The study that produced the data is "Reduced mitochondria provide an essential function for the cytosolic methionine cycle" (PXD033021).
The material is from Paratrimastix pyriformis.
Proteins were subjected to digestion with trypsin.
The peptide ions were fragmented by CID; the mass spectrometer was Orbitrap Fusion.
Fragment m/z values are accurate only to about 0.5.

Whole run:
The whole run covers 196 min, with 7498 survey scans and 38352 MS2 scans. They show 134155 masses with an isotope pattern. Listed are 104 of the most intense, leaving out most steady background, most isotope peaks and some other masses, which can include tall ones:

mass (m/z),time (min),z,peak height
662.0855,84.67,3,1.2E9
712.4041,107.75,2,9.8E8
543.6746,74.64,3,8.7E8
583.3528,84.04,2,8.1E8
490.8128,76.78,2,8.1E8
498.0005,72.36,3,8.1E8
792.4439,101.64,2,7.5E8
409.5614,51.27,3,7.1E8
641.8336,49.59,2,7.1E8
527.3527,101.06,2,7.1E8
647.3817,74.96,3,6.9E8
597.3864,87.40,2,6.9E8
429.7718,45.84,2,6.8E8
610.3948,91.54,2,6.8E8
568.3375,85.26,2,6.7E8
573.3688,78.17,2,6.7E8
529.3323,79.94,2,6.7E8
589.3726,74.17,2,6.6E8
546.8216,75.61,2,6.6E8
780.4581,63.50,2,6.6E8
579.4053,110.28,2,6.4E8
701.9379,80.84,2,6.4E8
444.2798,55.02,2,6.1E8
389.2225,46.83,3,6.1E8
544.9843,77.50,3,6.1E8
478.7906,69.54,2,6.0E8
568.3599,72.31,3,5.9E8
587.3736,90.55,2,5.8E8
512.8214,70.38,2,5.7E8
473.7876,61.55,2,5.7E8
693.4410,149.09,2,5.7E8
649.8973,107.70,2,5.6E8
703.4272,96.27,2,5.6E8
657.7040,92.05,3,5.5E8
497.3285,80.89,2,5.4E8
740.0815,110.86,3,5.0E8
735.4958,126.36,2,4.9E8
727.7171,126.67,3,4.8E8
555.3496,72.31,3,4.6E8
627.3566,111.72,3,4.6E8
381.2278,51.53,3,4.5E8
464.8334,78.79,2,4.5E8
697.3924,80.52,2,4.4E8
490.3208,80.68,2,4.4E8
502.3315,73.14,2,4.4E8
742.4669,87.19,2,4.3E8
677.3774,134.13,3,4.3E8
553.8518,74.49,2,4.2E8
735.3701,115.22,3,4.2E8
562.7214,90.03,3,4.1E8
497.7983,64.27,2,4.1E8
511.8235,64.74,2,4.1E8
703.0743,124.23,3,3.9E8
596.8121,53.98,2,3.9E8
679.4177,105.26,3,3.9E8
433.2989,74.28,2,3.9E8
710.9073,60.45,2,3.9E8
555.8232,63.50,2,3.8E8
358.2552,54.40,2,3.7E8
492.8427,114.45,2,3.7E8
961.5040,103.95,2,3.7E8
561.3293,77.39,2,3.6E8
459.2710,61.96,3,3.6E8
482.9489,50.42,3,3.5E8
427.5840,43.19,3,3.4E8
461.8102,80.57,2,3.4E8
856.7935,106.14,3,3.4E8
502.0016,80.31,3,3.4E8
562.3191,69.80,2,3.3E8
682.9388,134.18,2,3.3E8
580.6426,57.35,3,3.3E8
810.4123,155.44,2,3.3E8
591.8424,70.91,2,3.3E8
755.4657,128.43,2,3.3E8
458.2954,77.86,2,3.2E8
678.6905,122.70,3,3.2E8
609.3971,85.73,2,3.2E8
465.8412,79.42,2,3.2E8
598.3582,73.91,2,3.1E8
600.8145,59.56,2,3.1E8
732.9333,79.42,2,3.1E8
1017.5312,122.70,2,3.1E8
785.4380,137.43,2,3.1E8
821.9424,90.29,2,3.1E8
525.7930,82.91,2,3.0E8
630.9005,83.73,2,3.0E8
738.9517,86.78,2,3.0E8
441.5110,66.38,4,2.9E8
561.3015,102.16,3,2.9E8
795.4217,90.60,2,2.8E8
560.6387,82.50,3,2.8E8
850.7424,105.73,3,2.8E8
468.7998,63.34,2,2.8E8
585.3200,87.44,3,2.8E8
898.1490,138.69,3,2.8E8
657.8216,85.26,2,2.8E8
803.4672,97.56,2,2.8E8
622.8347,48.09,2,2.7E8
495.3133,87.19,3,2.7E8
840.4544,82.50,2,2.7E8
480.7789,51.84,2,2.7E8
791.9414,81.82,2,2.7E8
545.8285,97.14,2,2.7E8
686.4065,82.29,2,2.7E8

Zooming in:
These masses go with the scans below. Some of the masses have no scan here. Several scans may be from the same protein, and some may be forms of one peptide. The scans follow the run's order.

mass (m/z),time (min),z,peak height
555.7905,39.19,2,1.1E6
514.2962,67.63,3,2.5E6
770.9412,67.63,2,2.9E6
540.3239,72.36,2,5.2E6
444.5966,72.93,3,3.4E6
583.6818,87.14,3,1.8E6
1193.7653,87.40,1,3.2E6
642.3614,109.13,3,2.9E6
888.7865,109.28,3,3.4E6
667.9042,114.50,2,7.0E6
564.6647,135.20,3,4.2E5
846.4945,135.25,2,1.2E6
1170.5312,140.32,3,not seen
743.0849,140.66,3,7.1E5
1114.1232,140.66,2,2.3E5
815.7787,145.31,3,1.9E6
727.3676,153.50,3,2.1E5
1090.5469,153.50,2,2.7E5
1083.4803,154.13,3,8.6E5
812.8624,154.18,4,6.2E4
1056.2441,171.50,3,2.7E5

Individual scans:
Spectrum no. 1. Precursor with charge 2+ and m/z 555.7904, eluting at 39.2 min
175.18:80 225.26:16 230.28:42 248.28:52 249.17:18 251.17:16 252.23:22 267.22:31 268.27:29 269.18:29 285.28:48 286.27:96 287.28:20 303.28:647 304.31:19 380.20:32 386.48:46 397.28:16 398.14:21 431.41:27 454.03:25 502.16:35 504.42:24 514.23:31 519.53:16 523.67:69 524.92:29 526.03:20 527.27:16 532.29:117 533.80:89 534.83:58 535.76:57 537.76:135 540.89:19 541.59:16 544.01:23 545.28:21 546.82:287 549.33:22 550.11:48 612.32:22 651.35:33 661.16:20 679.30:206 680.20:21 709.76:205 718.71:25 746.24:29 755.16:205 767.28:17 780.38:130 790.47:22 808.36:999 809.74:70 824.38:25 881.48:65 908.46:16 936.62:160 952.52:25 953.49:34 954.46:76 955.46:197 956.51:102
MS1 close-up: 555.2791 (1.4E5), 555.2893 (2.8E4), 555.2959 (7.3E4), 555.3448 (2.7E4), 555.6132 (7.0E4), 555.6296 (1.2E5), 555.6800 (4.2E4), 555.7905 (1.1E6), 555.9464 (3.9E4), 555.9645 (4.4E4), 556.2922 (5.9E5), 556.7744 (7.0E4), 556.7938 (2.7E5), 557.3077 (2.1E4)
Interpreted peaks: b(6) 808.36, y(2) 303.28, precursor-H2O²⁺ 546.82, b(5) 679.30, b(7) 936.62, a(6) 780.38, b(4) 532.29, y(2)-NH3 286.27, y(1) 175.18, y(2)-H2O 285.28, a(5) 651.35, b(4)-H2O 514.23, b(3) 431.41, y(7) 824.38, b(6)-H2O 790.47, b(5)+i 680.20
Top hit: (tmt)-GGSTFEQR (prob. 99%)

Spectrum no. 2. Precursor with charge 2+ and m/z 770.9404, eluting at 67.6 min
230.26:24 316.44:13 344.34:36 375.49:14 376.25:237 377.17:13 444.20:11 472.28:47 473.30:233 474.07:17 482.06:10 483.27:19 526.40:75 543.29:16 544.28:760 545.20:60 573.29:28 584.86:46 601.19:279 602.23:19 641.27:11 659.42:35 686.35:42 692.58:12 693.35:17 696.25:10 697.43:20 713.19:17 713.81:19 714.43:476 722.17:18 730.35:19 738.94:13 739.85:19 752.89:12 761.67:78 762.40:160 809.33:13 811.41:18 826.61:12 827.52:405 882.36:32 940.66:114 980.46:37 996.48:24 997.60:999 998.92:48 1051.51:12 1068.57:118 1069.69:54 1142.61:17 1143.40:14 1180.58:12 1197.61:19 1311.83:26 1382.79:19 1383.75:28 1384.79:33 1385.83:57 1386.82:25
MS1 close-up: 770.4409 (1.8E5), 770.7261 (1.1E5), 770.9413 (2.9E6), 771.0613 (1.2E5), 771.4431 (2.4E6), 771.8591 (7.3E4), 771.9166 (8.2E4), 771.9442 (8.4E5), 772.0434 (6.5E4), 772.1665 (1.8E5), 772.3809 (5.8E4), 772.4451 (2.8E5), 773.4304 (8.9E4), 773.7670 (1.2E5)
Interpreted peaks: b(7) 997.60, y(3) 544.28, b(4) 714.43, y(6) 827.52, b(3) 601.19, y(1) 376.25, y(2) 473.30, b(8) 1068.57, y(7) 940.66, y(3)+i 545.20, b(2) 472.28, a(4) 686.35, b(7)-NH3 980.46, b(1) 344.34, y(4) 659.42, b(6) 882.36, a(3) 573.29, b(4)-NH3 697.43, b(3)+i 602.23, y(1)+i 377.17
Top hit: (tmt)-NQELPADAPK(tmt) (prob. 99%)

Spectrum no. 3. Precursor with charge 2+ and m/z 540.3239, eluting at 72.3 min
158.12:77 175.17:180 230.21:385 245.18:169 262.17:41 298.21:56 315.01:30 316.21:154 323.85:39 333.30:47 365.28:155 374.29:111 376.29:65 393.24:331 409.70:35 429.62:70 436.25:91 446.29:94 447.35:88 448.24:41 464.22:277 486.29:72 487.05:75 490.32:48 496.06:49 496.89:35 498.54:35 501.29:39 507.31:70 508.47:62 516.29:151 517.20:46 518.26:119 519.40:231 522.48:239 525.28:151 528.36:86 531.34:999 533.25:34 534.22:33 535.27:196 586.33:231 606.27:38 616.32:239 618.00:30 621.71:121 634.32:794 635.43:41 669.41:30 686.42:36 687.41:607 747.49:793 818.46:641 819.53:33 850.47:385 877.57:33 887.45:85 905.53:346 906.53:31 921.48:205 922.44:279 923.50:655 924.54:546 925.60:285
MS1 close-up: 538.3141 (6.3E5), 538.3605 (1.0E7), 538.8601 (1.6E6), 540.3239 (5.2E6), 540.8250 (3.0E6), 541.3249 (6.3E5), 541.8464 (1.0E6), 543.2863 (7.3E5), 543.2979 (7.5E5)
Interpreted peaks: precursor-H2O²⁺ 531.34, b(4) 634.32, b(5) 747.49, b(6) 818.46, y(7) 687.41, b(7) 905.53, b(1) 393.24, b(2) 464.22, y(6) 616.32, b(3) 535.27, y(1) 175.17, y(2)-NH3 245.18, a(1) 365.28, y(3)-NH3 316.21, b(3)-NH3 518.26, y(4) 446.29, a(2) 436.25, y(5)-NH3 528.36, b(7)-H2O 887.45, y(1)-NH3 158.12, a(3) 507.31, y(3) 333.30, b(4)+i 635.43, y(2) 262.17, b(6)+i 819.53, a(7) 877.57, b(7)+i 906.53, y(7)-H2O 669.41
Top hit: (tmt)-YAAVLASR (prob. 99%)

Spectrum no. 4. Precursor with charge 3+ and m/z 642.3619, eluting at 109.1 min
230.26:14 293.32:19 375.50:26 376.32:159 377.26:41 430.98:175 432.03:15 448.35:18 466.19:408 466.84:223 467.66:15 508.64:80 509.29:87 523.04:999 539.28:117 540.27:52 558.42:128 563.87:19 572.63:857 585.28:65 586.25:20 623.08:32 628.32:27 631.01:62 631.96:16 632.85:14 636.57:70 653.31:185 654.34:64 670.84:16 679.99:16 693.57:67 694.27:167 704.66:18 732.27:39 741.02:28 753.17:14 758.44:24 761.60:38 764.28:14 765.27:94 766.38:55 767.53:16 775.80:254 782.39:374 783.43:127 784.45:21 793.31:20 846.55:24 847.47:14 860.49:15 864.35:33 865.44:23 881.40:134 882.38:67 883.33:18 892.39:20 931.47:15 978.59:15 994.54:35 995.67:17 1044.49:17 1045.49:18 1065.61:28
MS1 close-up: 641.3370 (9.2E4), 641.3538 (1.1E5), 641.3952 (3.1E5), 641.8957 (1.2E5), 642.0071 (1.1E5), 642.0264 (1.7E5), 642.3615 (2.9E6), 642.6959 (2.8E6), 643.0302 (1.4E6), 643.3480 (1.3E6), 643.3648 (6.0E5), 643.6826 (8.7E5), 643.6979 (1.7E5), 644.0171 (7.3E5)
Interpreted peaks: b(7)²⁺ 523.04, b(8)²⁺ 572.63, b(6)²⁺ 466.19, y(4) 782.39, b(11)²⁺ 775.80, y(3) 653.31, b(5)²⁺ 430.98, b(10)²⁺ 694.27, y(1) 376.32, y(5) 881.40, y(4)+i 783.43, y(2) 539.28, y(4)-NH3 765.27, y(5)+i 882.38, b(3) 585.28, y(3)+i 654.34, y(4)-NH3+i 766.38, y(2)+i 540.27, b(4) 732.27, y(6) 994.54, y(5)-NH3 864.35, y(7) 1065.61, y(5)-NH3+i 865.44, b(3)+i 586.25, y(6)+i 995.67, b(7) 1044.49, b(6) 931.47
Top hit: (tmt)-FAHFQALVENYK(tmt) (prob. 99%)

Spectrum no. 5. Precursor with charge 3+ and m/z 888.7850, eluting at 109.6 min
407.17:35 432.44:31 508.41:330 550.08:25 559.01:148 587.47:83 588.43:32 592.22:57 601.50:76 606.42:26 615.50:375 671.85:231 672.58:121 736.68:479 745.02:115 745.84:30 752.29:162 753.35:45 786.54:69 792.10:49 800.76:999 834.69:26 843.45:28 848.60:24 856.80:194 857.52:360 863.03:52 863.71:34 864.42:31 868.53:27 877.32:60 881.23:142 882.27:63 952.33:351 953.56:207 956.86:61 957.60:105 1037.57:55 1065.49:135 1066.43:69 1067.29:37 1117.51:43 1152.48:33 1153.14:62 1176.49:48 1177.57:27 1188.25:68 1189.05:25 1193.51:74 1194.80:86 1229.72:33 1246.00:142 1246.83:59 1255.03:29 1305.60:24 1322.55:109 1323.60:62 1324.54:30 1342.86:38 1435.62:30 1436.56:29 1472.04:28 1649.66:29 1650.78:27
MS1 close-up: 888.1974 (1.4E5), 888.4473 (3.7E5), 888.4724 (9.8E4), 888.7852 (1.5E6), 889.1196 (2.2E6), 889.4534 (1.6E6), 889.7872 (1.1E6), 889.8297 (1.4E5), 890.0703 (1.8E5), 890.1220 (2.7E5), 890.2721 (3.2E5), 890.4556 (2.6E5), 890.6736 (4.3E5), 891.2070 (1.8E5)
Interpreted peaks: b(10)²⁺ 800.76, b(9)²⁺ 736.68, b(7)²⁺ 615.50, y(8) 952.33, b(5)²⁺ 508.41, b(8)²⁺ 671.85, b(11)²⁺ 856.80, y(6) 752.29, b(6)²⁺ 559.01, b(18)²⁺ 1246.00, y(7) 881.23, y(9) 1065.49, y(11) 1322.55, b(1) 587.47, y(10) 1193.51, y(9)+i 1066.43, b(17)²⁺ 1188.25, y(7)+i 882.27, y(11)+i 1323.60, y(5) 592.22, y(10)-NH3 1176.49, y(6)+i 753.35, b(8) 1342.86, b(7) 1229.72, b(1)+i 588.43, y(12) 1435.62, y(14) 1649.66, y(12)+i 1436.56, y(14)+i 1650.78, y(10)-NH3+i 1177.57
Top hit: (tmt)-K(tmt)PESDTLLEQLAEC(cam)C(cam)AADR (prob. 99%)

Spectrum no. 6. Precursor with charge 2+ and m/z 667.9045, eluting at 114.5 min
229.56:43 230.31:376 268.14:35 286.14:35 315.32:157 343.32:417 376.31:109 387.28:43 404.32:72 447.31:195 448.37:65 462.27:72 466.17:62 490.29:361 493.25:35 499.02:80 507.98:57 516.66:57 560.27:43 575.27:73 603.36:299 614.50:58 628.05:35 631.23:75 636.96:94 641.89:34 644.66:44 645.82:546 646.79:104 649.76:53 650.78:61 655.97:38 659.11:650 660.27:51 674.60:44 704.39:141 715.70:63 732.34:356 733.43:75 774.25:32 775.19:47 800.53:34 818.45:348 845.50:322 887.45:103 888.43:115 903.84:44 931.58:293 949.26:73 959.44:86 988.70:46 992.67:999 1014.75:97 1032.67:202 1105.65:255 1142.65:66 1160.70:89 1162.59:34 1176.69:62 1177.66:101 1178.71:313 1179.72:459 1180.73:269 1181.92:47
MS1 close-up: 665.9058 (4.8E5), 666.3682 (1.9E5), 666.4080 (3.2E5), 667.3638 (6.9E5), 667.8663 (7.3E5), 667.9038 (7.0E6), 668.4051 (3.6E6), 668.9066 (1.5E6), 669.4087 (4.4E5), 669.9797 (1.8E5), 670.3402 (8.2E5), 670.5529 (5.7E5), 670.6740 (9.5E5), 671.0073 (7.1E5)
Interpreted peaks: y(8) 992.67, precursor-H2O²⁺ 659.11, b(1) 343.32, b(2) 490.29, y(6) 732.34, b(5) 818.45, y(7) 845.50, b(3) 603.36, b(6) 931.58, b(7) 1032.67, a(1) 315.32, b(4) 704.39, b(8) 1160.70, y(6)+i 733.43, a(2) 462.27, y(3) 404.32, b(8)-H2O 1142.65, y(3)-NH3 387.28, y(2)-NH3 286.14, b(5)-H2O 800.53
Top hit: (tmt)-LFLTNLTQR (prob. 99%)

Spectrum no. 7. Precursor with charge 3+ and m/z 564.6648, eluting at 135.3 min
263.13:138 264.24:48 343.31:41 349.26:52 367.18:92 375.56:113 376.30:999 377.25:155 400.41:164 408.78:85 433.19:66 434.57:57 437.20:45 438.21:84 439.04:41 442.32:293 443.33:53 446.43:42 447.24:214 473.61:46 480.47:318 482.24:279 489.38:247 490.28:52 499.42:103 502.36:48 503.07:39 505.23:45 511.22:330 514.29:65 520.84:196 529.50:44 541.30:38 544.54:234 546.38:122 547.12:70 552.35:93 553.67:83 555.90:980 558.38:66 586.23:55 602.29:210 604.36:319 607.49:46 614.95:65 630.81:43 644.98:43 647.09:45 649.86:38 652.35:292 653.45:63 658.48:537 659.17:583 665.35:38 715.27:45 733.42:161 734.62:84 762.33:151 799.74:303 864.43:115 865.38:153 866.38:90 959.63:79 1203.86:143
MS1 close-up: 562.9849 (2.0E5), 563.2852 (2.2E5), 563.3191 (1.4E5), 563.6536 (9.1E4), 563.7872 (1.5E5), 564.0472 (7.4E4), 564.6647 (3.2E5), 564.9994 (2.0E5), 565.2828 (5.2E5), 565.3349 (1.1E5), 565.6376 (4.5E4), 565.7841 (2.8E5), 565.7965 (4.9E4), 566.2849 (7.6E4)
Interpreted peaks: y(1) 376.30, b(9)²⁺ 659.17, y(3) 604.36, b(6)²⁺ 480.47, b(2) 442.32, b(4) 652.35, y(2) 489.38, y(5)²⁺ 447.24, b(8)²⁺ 602.29, y(6)²⁺ 520.84, b(5)²⁺ 400.41, y(4) 733.42, y(1)+i 377.25, y(4)²⁺ 367.18, y(5)-H2O²⁺ 438.21, b(6) 959.63, b(4)+i 653.45, b(2)+i 443.33, y(2)+i 490.28, b(9)-H2O²⁺ 649.86
Top hit: (tmt)-VIPIFC(cam)EDLK(tmt) (prob. 99%)

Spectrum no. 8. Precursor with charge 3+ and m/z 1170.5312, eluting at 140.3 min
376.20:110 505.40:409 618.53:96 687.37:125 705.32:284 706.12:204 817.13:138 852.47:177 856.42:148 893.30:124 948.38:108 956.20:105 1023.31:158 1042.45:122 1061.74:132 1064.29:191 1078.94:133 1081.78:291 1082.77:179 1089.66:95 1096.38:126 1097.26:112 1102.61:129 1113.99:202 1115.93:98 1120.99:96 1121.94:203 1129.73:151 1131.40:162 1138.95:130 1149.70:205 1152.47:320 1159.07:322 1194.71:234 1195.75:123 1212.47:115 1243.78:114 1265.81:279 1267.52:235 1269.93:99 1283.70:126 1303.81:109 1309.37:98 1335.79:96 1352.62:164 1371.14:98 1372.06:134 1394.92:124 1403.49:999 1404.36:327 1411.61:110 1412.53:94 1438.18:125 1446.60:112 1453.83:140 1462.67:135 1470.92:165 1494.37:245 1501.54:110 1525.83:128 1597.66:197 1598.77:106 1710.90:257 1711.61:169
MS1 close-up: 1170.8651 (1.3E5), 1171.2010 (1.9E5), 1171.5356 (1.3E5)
Interpreted peaks: b(23)²⁺ 1403.49, y(2) 505.40, y(7) 1081.78, y(4) 705.32, y(9) 1265.81, b(13) 1710.90, b(25)-H2O²⁺ 1494.37, y(8) 1194.71, b(19)-H2O²⁺ 1149.70, y(18)²⁺ or b(18)-H2O²⁺ 1113.99, b(12) 1597.66, y(7)+i 1082.77, y(5) 852.47, y(10) 1352.62, y(11) 1453.83, b(9) 1283.70, b(6) 893.30, y(8)+i 1195.75, b(24)²⁺ 1446.60, y(1) 376.20, b(10) 1411.61, b(12)+i 1598.77, y(21)²⁺ 1309.37, y(3) 618.53, y(10)-NH3 1335.79, b(10)+i 1412.53
Top hit: (tmt)-NADM(ox)SEDM(ox)QQDAIDC(cam)ATSALDNFSIEK(tmt) (prob. 99%)

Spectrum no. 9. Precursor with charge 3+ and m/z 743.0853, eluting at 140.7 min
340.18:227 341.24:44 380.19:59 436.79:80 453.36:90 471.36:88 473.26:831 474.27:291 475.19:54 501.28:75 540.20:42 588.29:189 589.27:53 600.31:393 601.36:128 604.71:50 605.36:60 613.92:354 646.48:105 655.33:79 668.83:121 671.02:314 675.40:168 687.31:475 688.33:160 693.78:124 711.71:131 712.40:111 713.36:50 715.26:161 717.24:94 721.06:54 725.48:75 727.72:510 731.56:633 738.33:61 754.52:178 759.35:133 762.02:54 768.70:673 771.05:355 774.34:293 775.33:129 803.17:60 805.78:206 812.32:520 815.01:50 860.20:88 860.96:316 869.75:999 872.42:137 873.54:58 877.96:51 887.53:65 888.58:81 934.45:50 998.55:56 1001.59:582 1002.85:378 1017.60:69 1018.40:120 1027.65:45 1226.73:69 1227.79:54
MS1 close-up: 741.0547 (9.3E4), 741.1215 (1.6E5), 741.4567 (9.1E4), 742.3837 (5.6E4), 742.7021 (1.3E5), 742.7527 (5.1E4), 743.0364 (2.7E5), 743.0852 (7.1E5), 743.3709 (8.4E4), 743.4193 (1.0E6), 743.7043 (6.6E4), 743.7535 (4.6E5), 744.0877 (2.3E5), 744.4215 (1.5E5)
Interpreted peaks: b(7) 1001.59, b(11)²⁺ 727.72, y(6) 687.31, y(5) 600.31, b(12)²⁺ 771.05, y(11)²⁺ 613.92, b(10)²⁺ 671.02, y(7) 774.34, y(6)+i 688.33, b(6) 872.42, b(5) 759.35, y(7)+i 775.33, y(5)+i 601.36, b(6)²⁺ 436.79, y(11) 1226.73, y(8) 887.53, b(6)+i 873.54, y(9)-H2O 998.55, y(11)+i 1227.79, b(12)-H2O²⁺ 762.02
Top hit: (tmt)-DSTIILEPLELSSPQSIR (prob. 90%)

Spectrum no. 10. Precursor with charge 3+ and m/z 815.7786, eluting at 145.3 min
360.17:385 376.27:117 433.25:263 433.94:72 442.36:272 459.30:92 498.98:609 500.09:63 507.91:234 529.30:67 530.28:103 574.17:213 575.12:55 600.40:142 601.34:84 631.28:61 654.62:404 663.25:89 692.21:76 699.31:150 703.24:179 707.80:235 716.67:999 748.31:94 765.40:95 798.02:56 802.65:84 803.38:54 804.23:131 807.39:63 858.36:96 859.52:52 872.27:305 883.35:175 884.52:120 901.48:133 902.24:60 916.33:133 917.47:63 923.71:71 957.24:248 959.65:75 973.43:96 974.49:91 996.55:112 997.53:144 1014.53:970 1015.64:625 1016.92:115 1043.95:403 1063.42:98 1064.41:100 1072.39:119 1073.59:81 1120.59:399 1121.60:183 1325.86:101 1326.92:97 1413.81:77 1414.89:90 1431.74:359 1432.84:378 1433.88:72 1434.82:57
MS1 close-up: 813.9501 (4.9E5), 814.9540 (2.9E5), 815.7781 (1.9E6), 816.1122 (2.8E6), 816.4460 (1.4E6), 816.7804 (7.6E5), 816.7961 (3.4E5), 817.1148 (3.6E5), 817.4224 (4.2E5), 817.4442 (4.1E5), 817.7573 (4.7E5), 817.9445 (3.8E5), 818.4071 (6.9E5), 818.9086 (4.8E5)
Interpreted peaks: y(13)²⁺ 716.67, b(8) 1014.53, b(8)+i 1015.64, b(11)-H2O²⁺ 654.62, b(18)²⁺ 1043.95, y(10) 1120.59, y(3) 360.17, y(13)+i 1432.84, y(13) 1431.74, b(15)²⁺ 872.27, b(8)²⁺ 507.91, y(5) 574.17, y(10)+i 1121.60, y(6) 703.24, b(7)-H2O 883.35, b(5) 699.31, b(4) 600.40, y(8) 916.33, b(7) 901.48, b(7)-H2O+i 884.52, b(19)²⁺ 1072.39, b(8)-H2O 996.55, b(11) 1325.86, y(9) 1063.42, b(11)+i 1326.92, b(13)²⁺ 765.40, y(4) 459.30, b(11)²⁺ 663.25, y(13)-H2O 1413.81, b(12)²⁺ 692.21, y(17)²⁺ 923.71, b(3) 529.30, y(8)+i 917.47, y(5)+i 575.12
Top hit: (tmt)-LGEAVTTIPTIGFNVEDVGQR (prob. 99%)

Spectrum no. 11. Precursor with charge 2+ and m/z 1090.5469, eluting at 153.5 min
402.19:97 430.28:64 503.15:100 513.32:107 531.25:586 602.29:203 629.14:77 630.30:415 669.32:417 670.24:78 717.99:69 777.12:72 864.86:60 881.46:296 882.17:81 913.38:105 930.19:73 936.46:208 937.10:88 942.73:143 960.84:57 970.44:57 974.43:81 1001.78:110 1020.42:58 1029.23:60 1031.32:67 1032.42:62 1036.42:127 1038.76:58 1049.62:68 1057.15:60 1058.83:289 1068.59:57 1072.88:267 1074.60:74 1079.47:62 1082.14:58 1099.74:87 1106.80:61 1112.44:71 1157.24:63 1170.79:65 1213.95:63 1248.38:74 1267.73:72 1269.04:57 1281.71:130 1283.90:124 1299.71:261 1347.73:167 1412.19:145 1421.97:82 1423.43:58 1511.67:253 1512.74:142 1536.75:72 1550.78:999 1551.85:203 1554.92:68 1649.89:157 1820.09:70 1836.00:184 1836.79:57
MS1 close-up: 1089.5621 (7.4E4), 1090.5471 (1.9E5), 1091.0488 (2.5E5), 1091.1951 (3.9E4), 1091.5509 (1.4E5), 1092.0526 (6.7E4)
Interpreted peaks: y(13) 1550.78, b(3) 531.25, y(5) 669.32, b(4) 630.30, y(7) 881.46, b(10) 1299.71, b(12) 1511.67, a(4) 602.29, y(13)+i 1551.85, y(16) 1836.00, y(14) 1649.89, b(12)+i 1512.74, b(10)-H2O 1281.71, b(3)-H2O 513.32, b(6) 913.38, a(3) 503.15, b(2) 402.19, y(5)+i 670.24, y(11) 1267.73, b(9) 1170.79, y(9)-H2O 1079.47, b(7) 970.44
Top hit: (tmt)-DGEVPWGLSEPDSFLFR (prob. 99%)

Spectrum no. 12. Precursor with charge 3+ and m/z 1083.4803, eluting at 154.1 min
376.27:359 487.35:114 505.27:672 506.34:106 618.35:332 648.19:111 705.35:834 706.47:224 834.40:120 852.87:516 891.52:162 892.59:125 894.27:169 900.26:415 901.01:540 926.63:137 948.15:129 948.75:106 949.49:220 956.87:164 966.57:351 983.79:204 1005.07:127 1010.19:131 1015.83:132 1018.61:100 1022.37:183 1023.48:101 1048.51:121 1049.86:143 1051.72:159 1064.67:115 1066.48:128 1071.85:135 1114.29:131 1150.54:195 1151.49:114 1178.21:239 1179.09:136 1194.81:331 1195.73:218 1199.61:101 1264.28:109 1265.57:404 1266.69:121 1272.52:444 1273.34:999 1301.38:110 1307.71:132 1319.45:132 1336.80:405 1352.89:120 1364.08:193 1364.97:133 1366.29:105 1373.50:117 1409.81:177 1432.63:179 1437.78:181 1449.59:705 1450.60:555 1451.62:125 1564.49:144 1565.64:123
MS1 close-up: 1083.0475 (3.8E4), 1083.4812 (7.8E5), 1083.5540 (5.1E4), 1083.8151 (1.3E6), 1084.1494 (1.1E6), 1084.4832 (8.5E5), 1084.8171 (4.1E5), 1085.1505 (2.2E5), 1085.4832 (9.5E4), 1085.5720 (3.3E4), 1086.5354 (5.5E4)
Relative to scan 8, this peptide measures about 261.15 Da lighter. Recurring here: scan 8's y(1), y(2), y(3), y(4), y(5), y(8) and y(10). Shifted by that mass, divided by the ion's charge: scan 8's b(9) to 1022.37, b(10) to 1150.54, b(13) to 1449.59, b(23)²⁺ to 1272.52.
Interpreted peaks: y(4) 705.35, b(13) 1449.59, y(2) 505.27, b(13)+i 1450.60, y(5) 852.87, b(23)²⁺ 1272.52, y(14)²⁺ 900.26, y(9) or b(11) 1265.57, y(1) 376.27, y(6) 966.57, y(3) 618.35, y(8) 1194.81, y(19)²⁺ 1178.21, y(4)+i 706.47, y(8)+i 1195.73, b(10) 1150.54, b(9) 1022.37, b(8) 894.27, y(15)²⁺ 956.87, b(14) 1564.49, y(17)²⁺ 1049.86, b(12)-NH3 1319.45, y(18)²⁺ 1114.29, b(14)+i 1565.64, y(10) 1352.89, y(2)-H2O 487.35, b(10)+i 1151.49, b(6) 648.19, y(21)²⁺ 1301.38, y(2)+i 506.34, b(9)+i 1023.48
Top hit: NADMSEDMQQDAIDC(cam)ATSALDNFSIEK(tmt) (prob. 99%)

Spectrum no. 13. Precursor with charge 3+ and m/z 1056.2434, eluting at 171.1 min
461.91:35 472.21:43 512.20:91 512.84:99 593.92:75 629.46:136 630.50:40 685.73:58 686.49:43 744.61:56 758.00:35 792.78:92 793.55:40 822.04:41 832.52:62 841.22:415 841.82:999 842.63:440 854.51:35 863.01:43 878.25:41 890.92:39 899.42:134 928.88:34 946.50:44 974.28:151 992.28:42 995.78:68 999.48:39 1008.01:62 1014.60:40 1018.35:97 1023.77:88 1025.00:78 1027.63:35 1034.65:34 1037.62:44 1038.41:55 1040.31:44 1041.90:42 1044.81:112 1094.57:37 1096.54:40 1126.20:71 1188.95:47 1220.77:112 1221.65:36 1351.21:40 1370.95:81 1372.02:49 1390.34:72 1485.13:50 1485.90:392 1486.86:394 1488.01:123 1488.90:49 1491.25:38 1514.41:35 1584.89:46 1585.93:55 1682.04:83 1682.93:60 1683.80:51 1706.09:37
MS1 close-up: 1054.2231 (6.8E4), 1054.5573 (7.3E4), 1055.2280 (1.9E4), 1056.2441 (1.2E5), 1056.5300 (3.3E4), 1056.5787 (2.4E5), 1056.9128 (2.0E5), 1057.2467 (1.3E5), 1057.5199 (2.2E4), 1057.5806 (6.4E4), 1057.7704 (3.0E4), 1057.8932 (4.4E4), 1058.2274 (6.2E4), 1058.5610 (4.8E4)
Interpreted peaks: y(14)²⁺ 841.82, b(11)+i 1486.86, b(11) 1485.90, b(16)²⁺ 974.28, b(9)²⁺ 629.46, y(15)²⁺ 899.42, y(9) 1220.77, b(7) 1023.77, y(14) 1682.04, b(10) 1370.95, a(7) 995.78, y(14)+i 1682.93, y(12)²⁺ 744.61, y(13)+i 1585.93, b(10)+i 1372.02, y(13) 1584.89, y(9)+i 1221.65
Top hit: (tmt)-EIPPPFIYAIDPPPGITGPELDTMK(tmt) (prob. 90%)

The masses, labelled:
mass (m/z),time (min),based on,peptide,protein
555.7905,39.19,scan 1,(tmt)-GGSTFEQR,Splicing factor 3A subunit 1 (A0ABQ8UUG1)
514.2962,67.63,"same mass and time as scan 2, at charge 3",(tmt)-NQELPADAPK(tmt),Substrate of the Dot/Icm secretion system (A0ABQ8U6Q5)
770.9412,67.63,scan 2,(tmt)-NQELPADAPK(tmt),Substrate of the Dot/Icm secretion system (A0ABQ8U6Q5)
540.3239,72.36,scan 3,(tmt)-YAAVLASR,Substrate of the Dot/Icm secretion system (A0ABQ8U6Q5)
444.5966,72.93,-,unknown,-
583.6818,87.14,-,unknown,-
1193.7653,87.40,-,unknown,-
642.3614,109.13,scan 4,(tmt)-FAHFQALVENYK(tmt),Splicing factor 3A subunit 1 (A0ABQ8UUG1)
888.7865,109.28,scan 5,(tmt)-K(tmt)PESDTLLEQLAEC(cam)C(cam)AADR,ADP-ribosylation factor 4 (A0ABQ8V0A8)
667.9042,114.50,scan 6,(tmt)-LFLTNLTQR,Splicing factor 3A subunit 1 (A0ABQ8UUG1)
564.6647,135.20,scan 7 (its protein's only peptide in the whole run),(tmt)-VIPIFC(cam)EDLK(tmt),Amine-terminal domain cyclin (A0ABQ8UQ95) (rests on one peptide)
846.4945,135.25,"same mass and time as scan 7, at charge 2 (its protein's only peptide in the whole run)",(tmt)-VIPIFC(cam)EDLK(tmt),Amine-terminal domain cyclin (A0ABQ8UQ95) (rests on one peptide)
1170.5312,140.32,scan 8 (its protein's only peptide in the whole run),(tmt)-NADM(ox)SEDM(ox)QQDAIDC(cam)ATSALDNFSIEK(tmt),Dynein light chain LC6 (A0ABQ8UJB2) (rests on one peptide)
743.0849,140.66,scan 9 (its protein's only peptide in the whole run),(tmt)-DSTIILEPLELSSPQSIR,Retinol dehydrogenase 13 (A0ABQ8UJK9) (rests on one peptide)
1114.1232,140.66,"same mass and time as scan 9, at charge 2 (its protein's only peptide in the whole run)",(tmt)-DSTIILEPLELSSPQSIR,Retinol dehydrogenase 13 (A0ABQ8UJK9) (rests on one peptide)
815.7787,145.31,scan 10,(tmt)-LGEAVTTIPTIGFNVEDVGQR,ADP-ribosylation factor 4 (A0ABQ8V0A8)
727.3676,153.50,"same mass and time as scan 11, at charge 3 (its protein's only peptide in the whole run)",(tmt)-DGEVPWGLSEPDSFLFR,Calpain-type cysteine protease (A0ABQ8UMA2) (rests on one peptide)
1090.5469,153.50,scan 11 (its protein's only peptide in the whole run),(tmt)-DGEVPWGLSEPDSFLFR,Calpain-type cysteine protease (A0ABQ8UMA2) (rests on one peptide)
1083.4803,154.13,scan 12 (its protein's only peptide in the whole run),NADMSEDMQQDAIDC(cam)ATSALDNFSIEK(tmt),Dynein light chain LC6 (A0ABQ8UJB2) (rests on one peptide)
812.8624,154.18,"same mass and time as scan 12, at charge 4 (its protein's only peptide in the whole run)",NADMSEDMQQDAIDC(cam)ATSALDNFSIEK(tmt),Dynein light chain LC6 (A0ABQ8UJB2) (rests on one peptide)
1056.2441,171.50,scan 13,(tmt)-EIPPPFIYAIDPPPGITGPELDTMK(tmt),Splicing factor 3A subunit 1 (A0ABQ8UUG1)

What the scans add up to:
- Scans 1, 4, 6 and 13: 4 peptides of Splicing factor 3A subunit 1 (PAPYR_782, A0ABQ8UUG1). These scans cover residues 33-40, 113-137, 149-157 and 174-185 of its 537 residues.
- Scans 2 and 3: 2 peptides of Substrate of the Dot/Icm secretion system (PAPYR_10111, A0ABQ8U6Q5). These scans cover residues 95-102 and 282-291 of its 450 residues.
- Scans 5 and 10: 2 peptides of ADP-ribosylation factor 4 (PAPYR_323, A0ABQ8V0A8). These scans cover residues 133-153 and 290-308 of its 396 residues.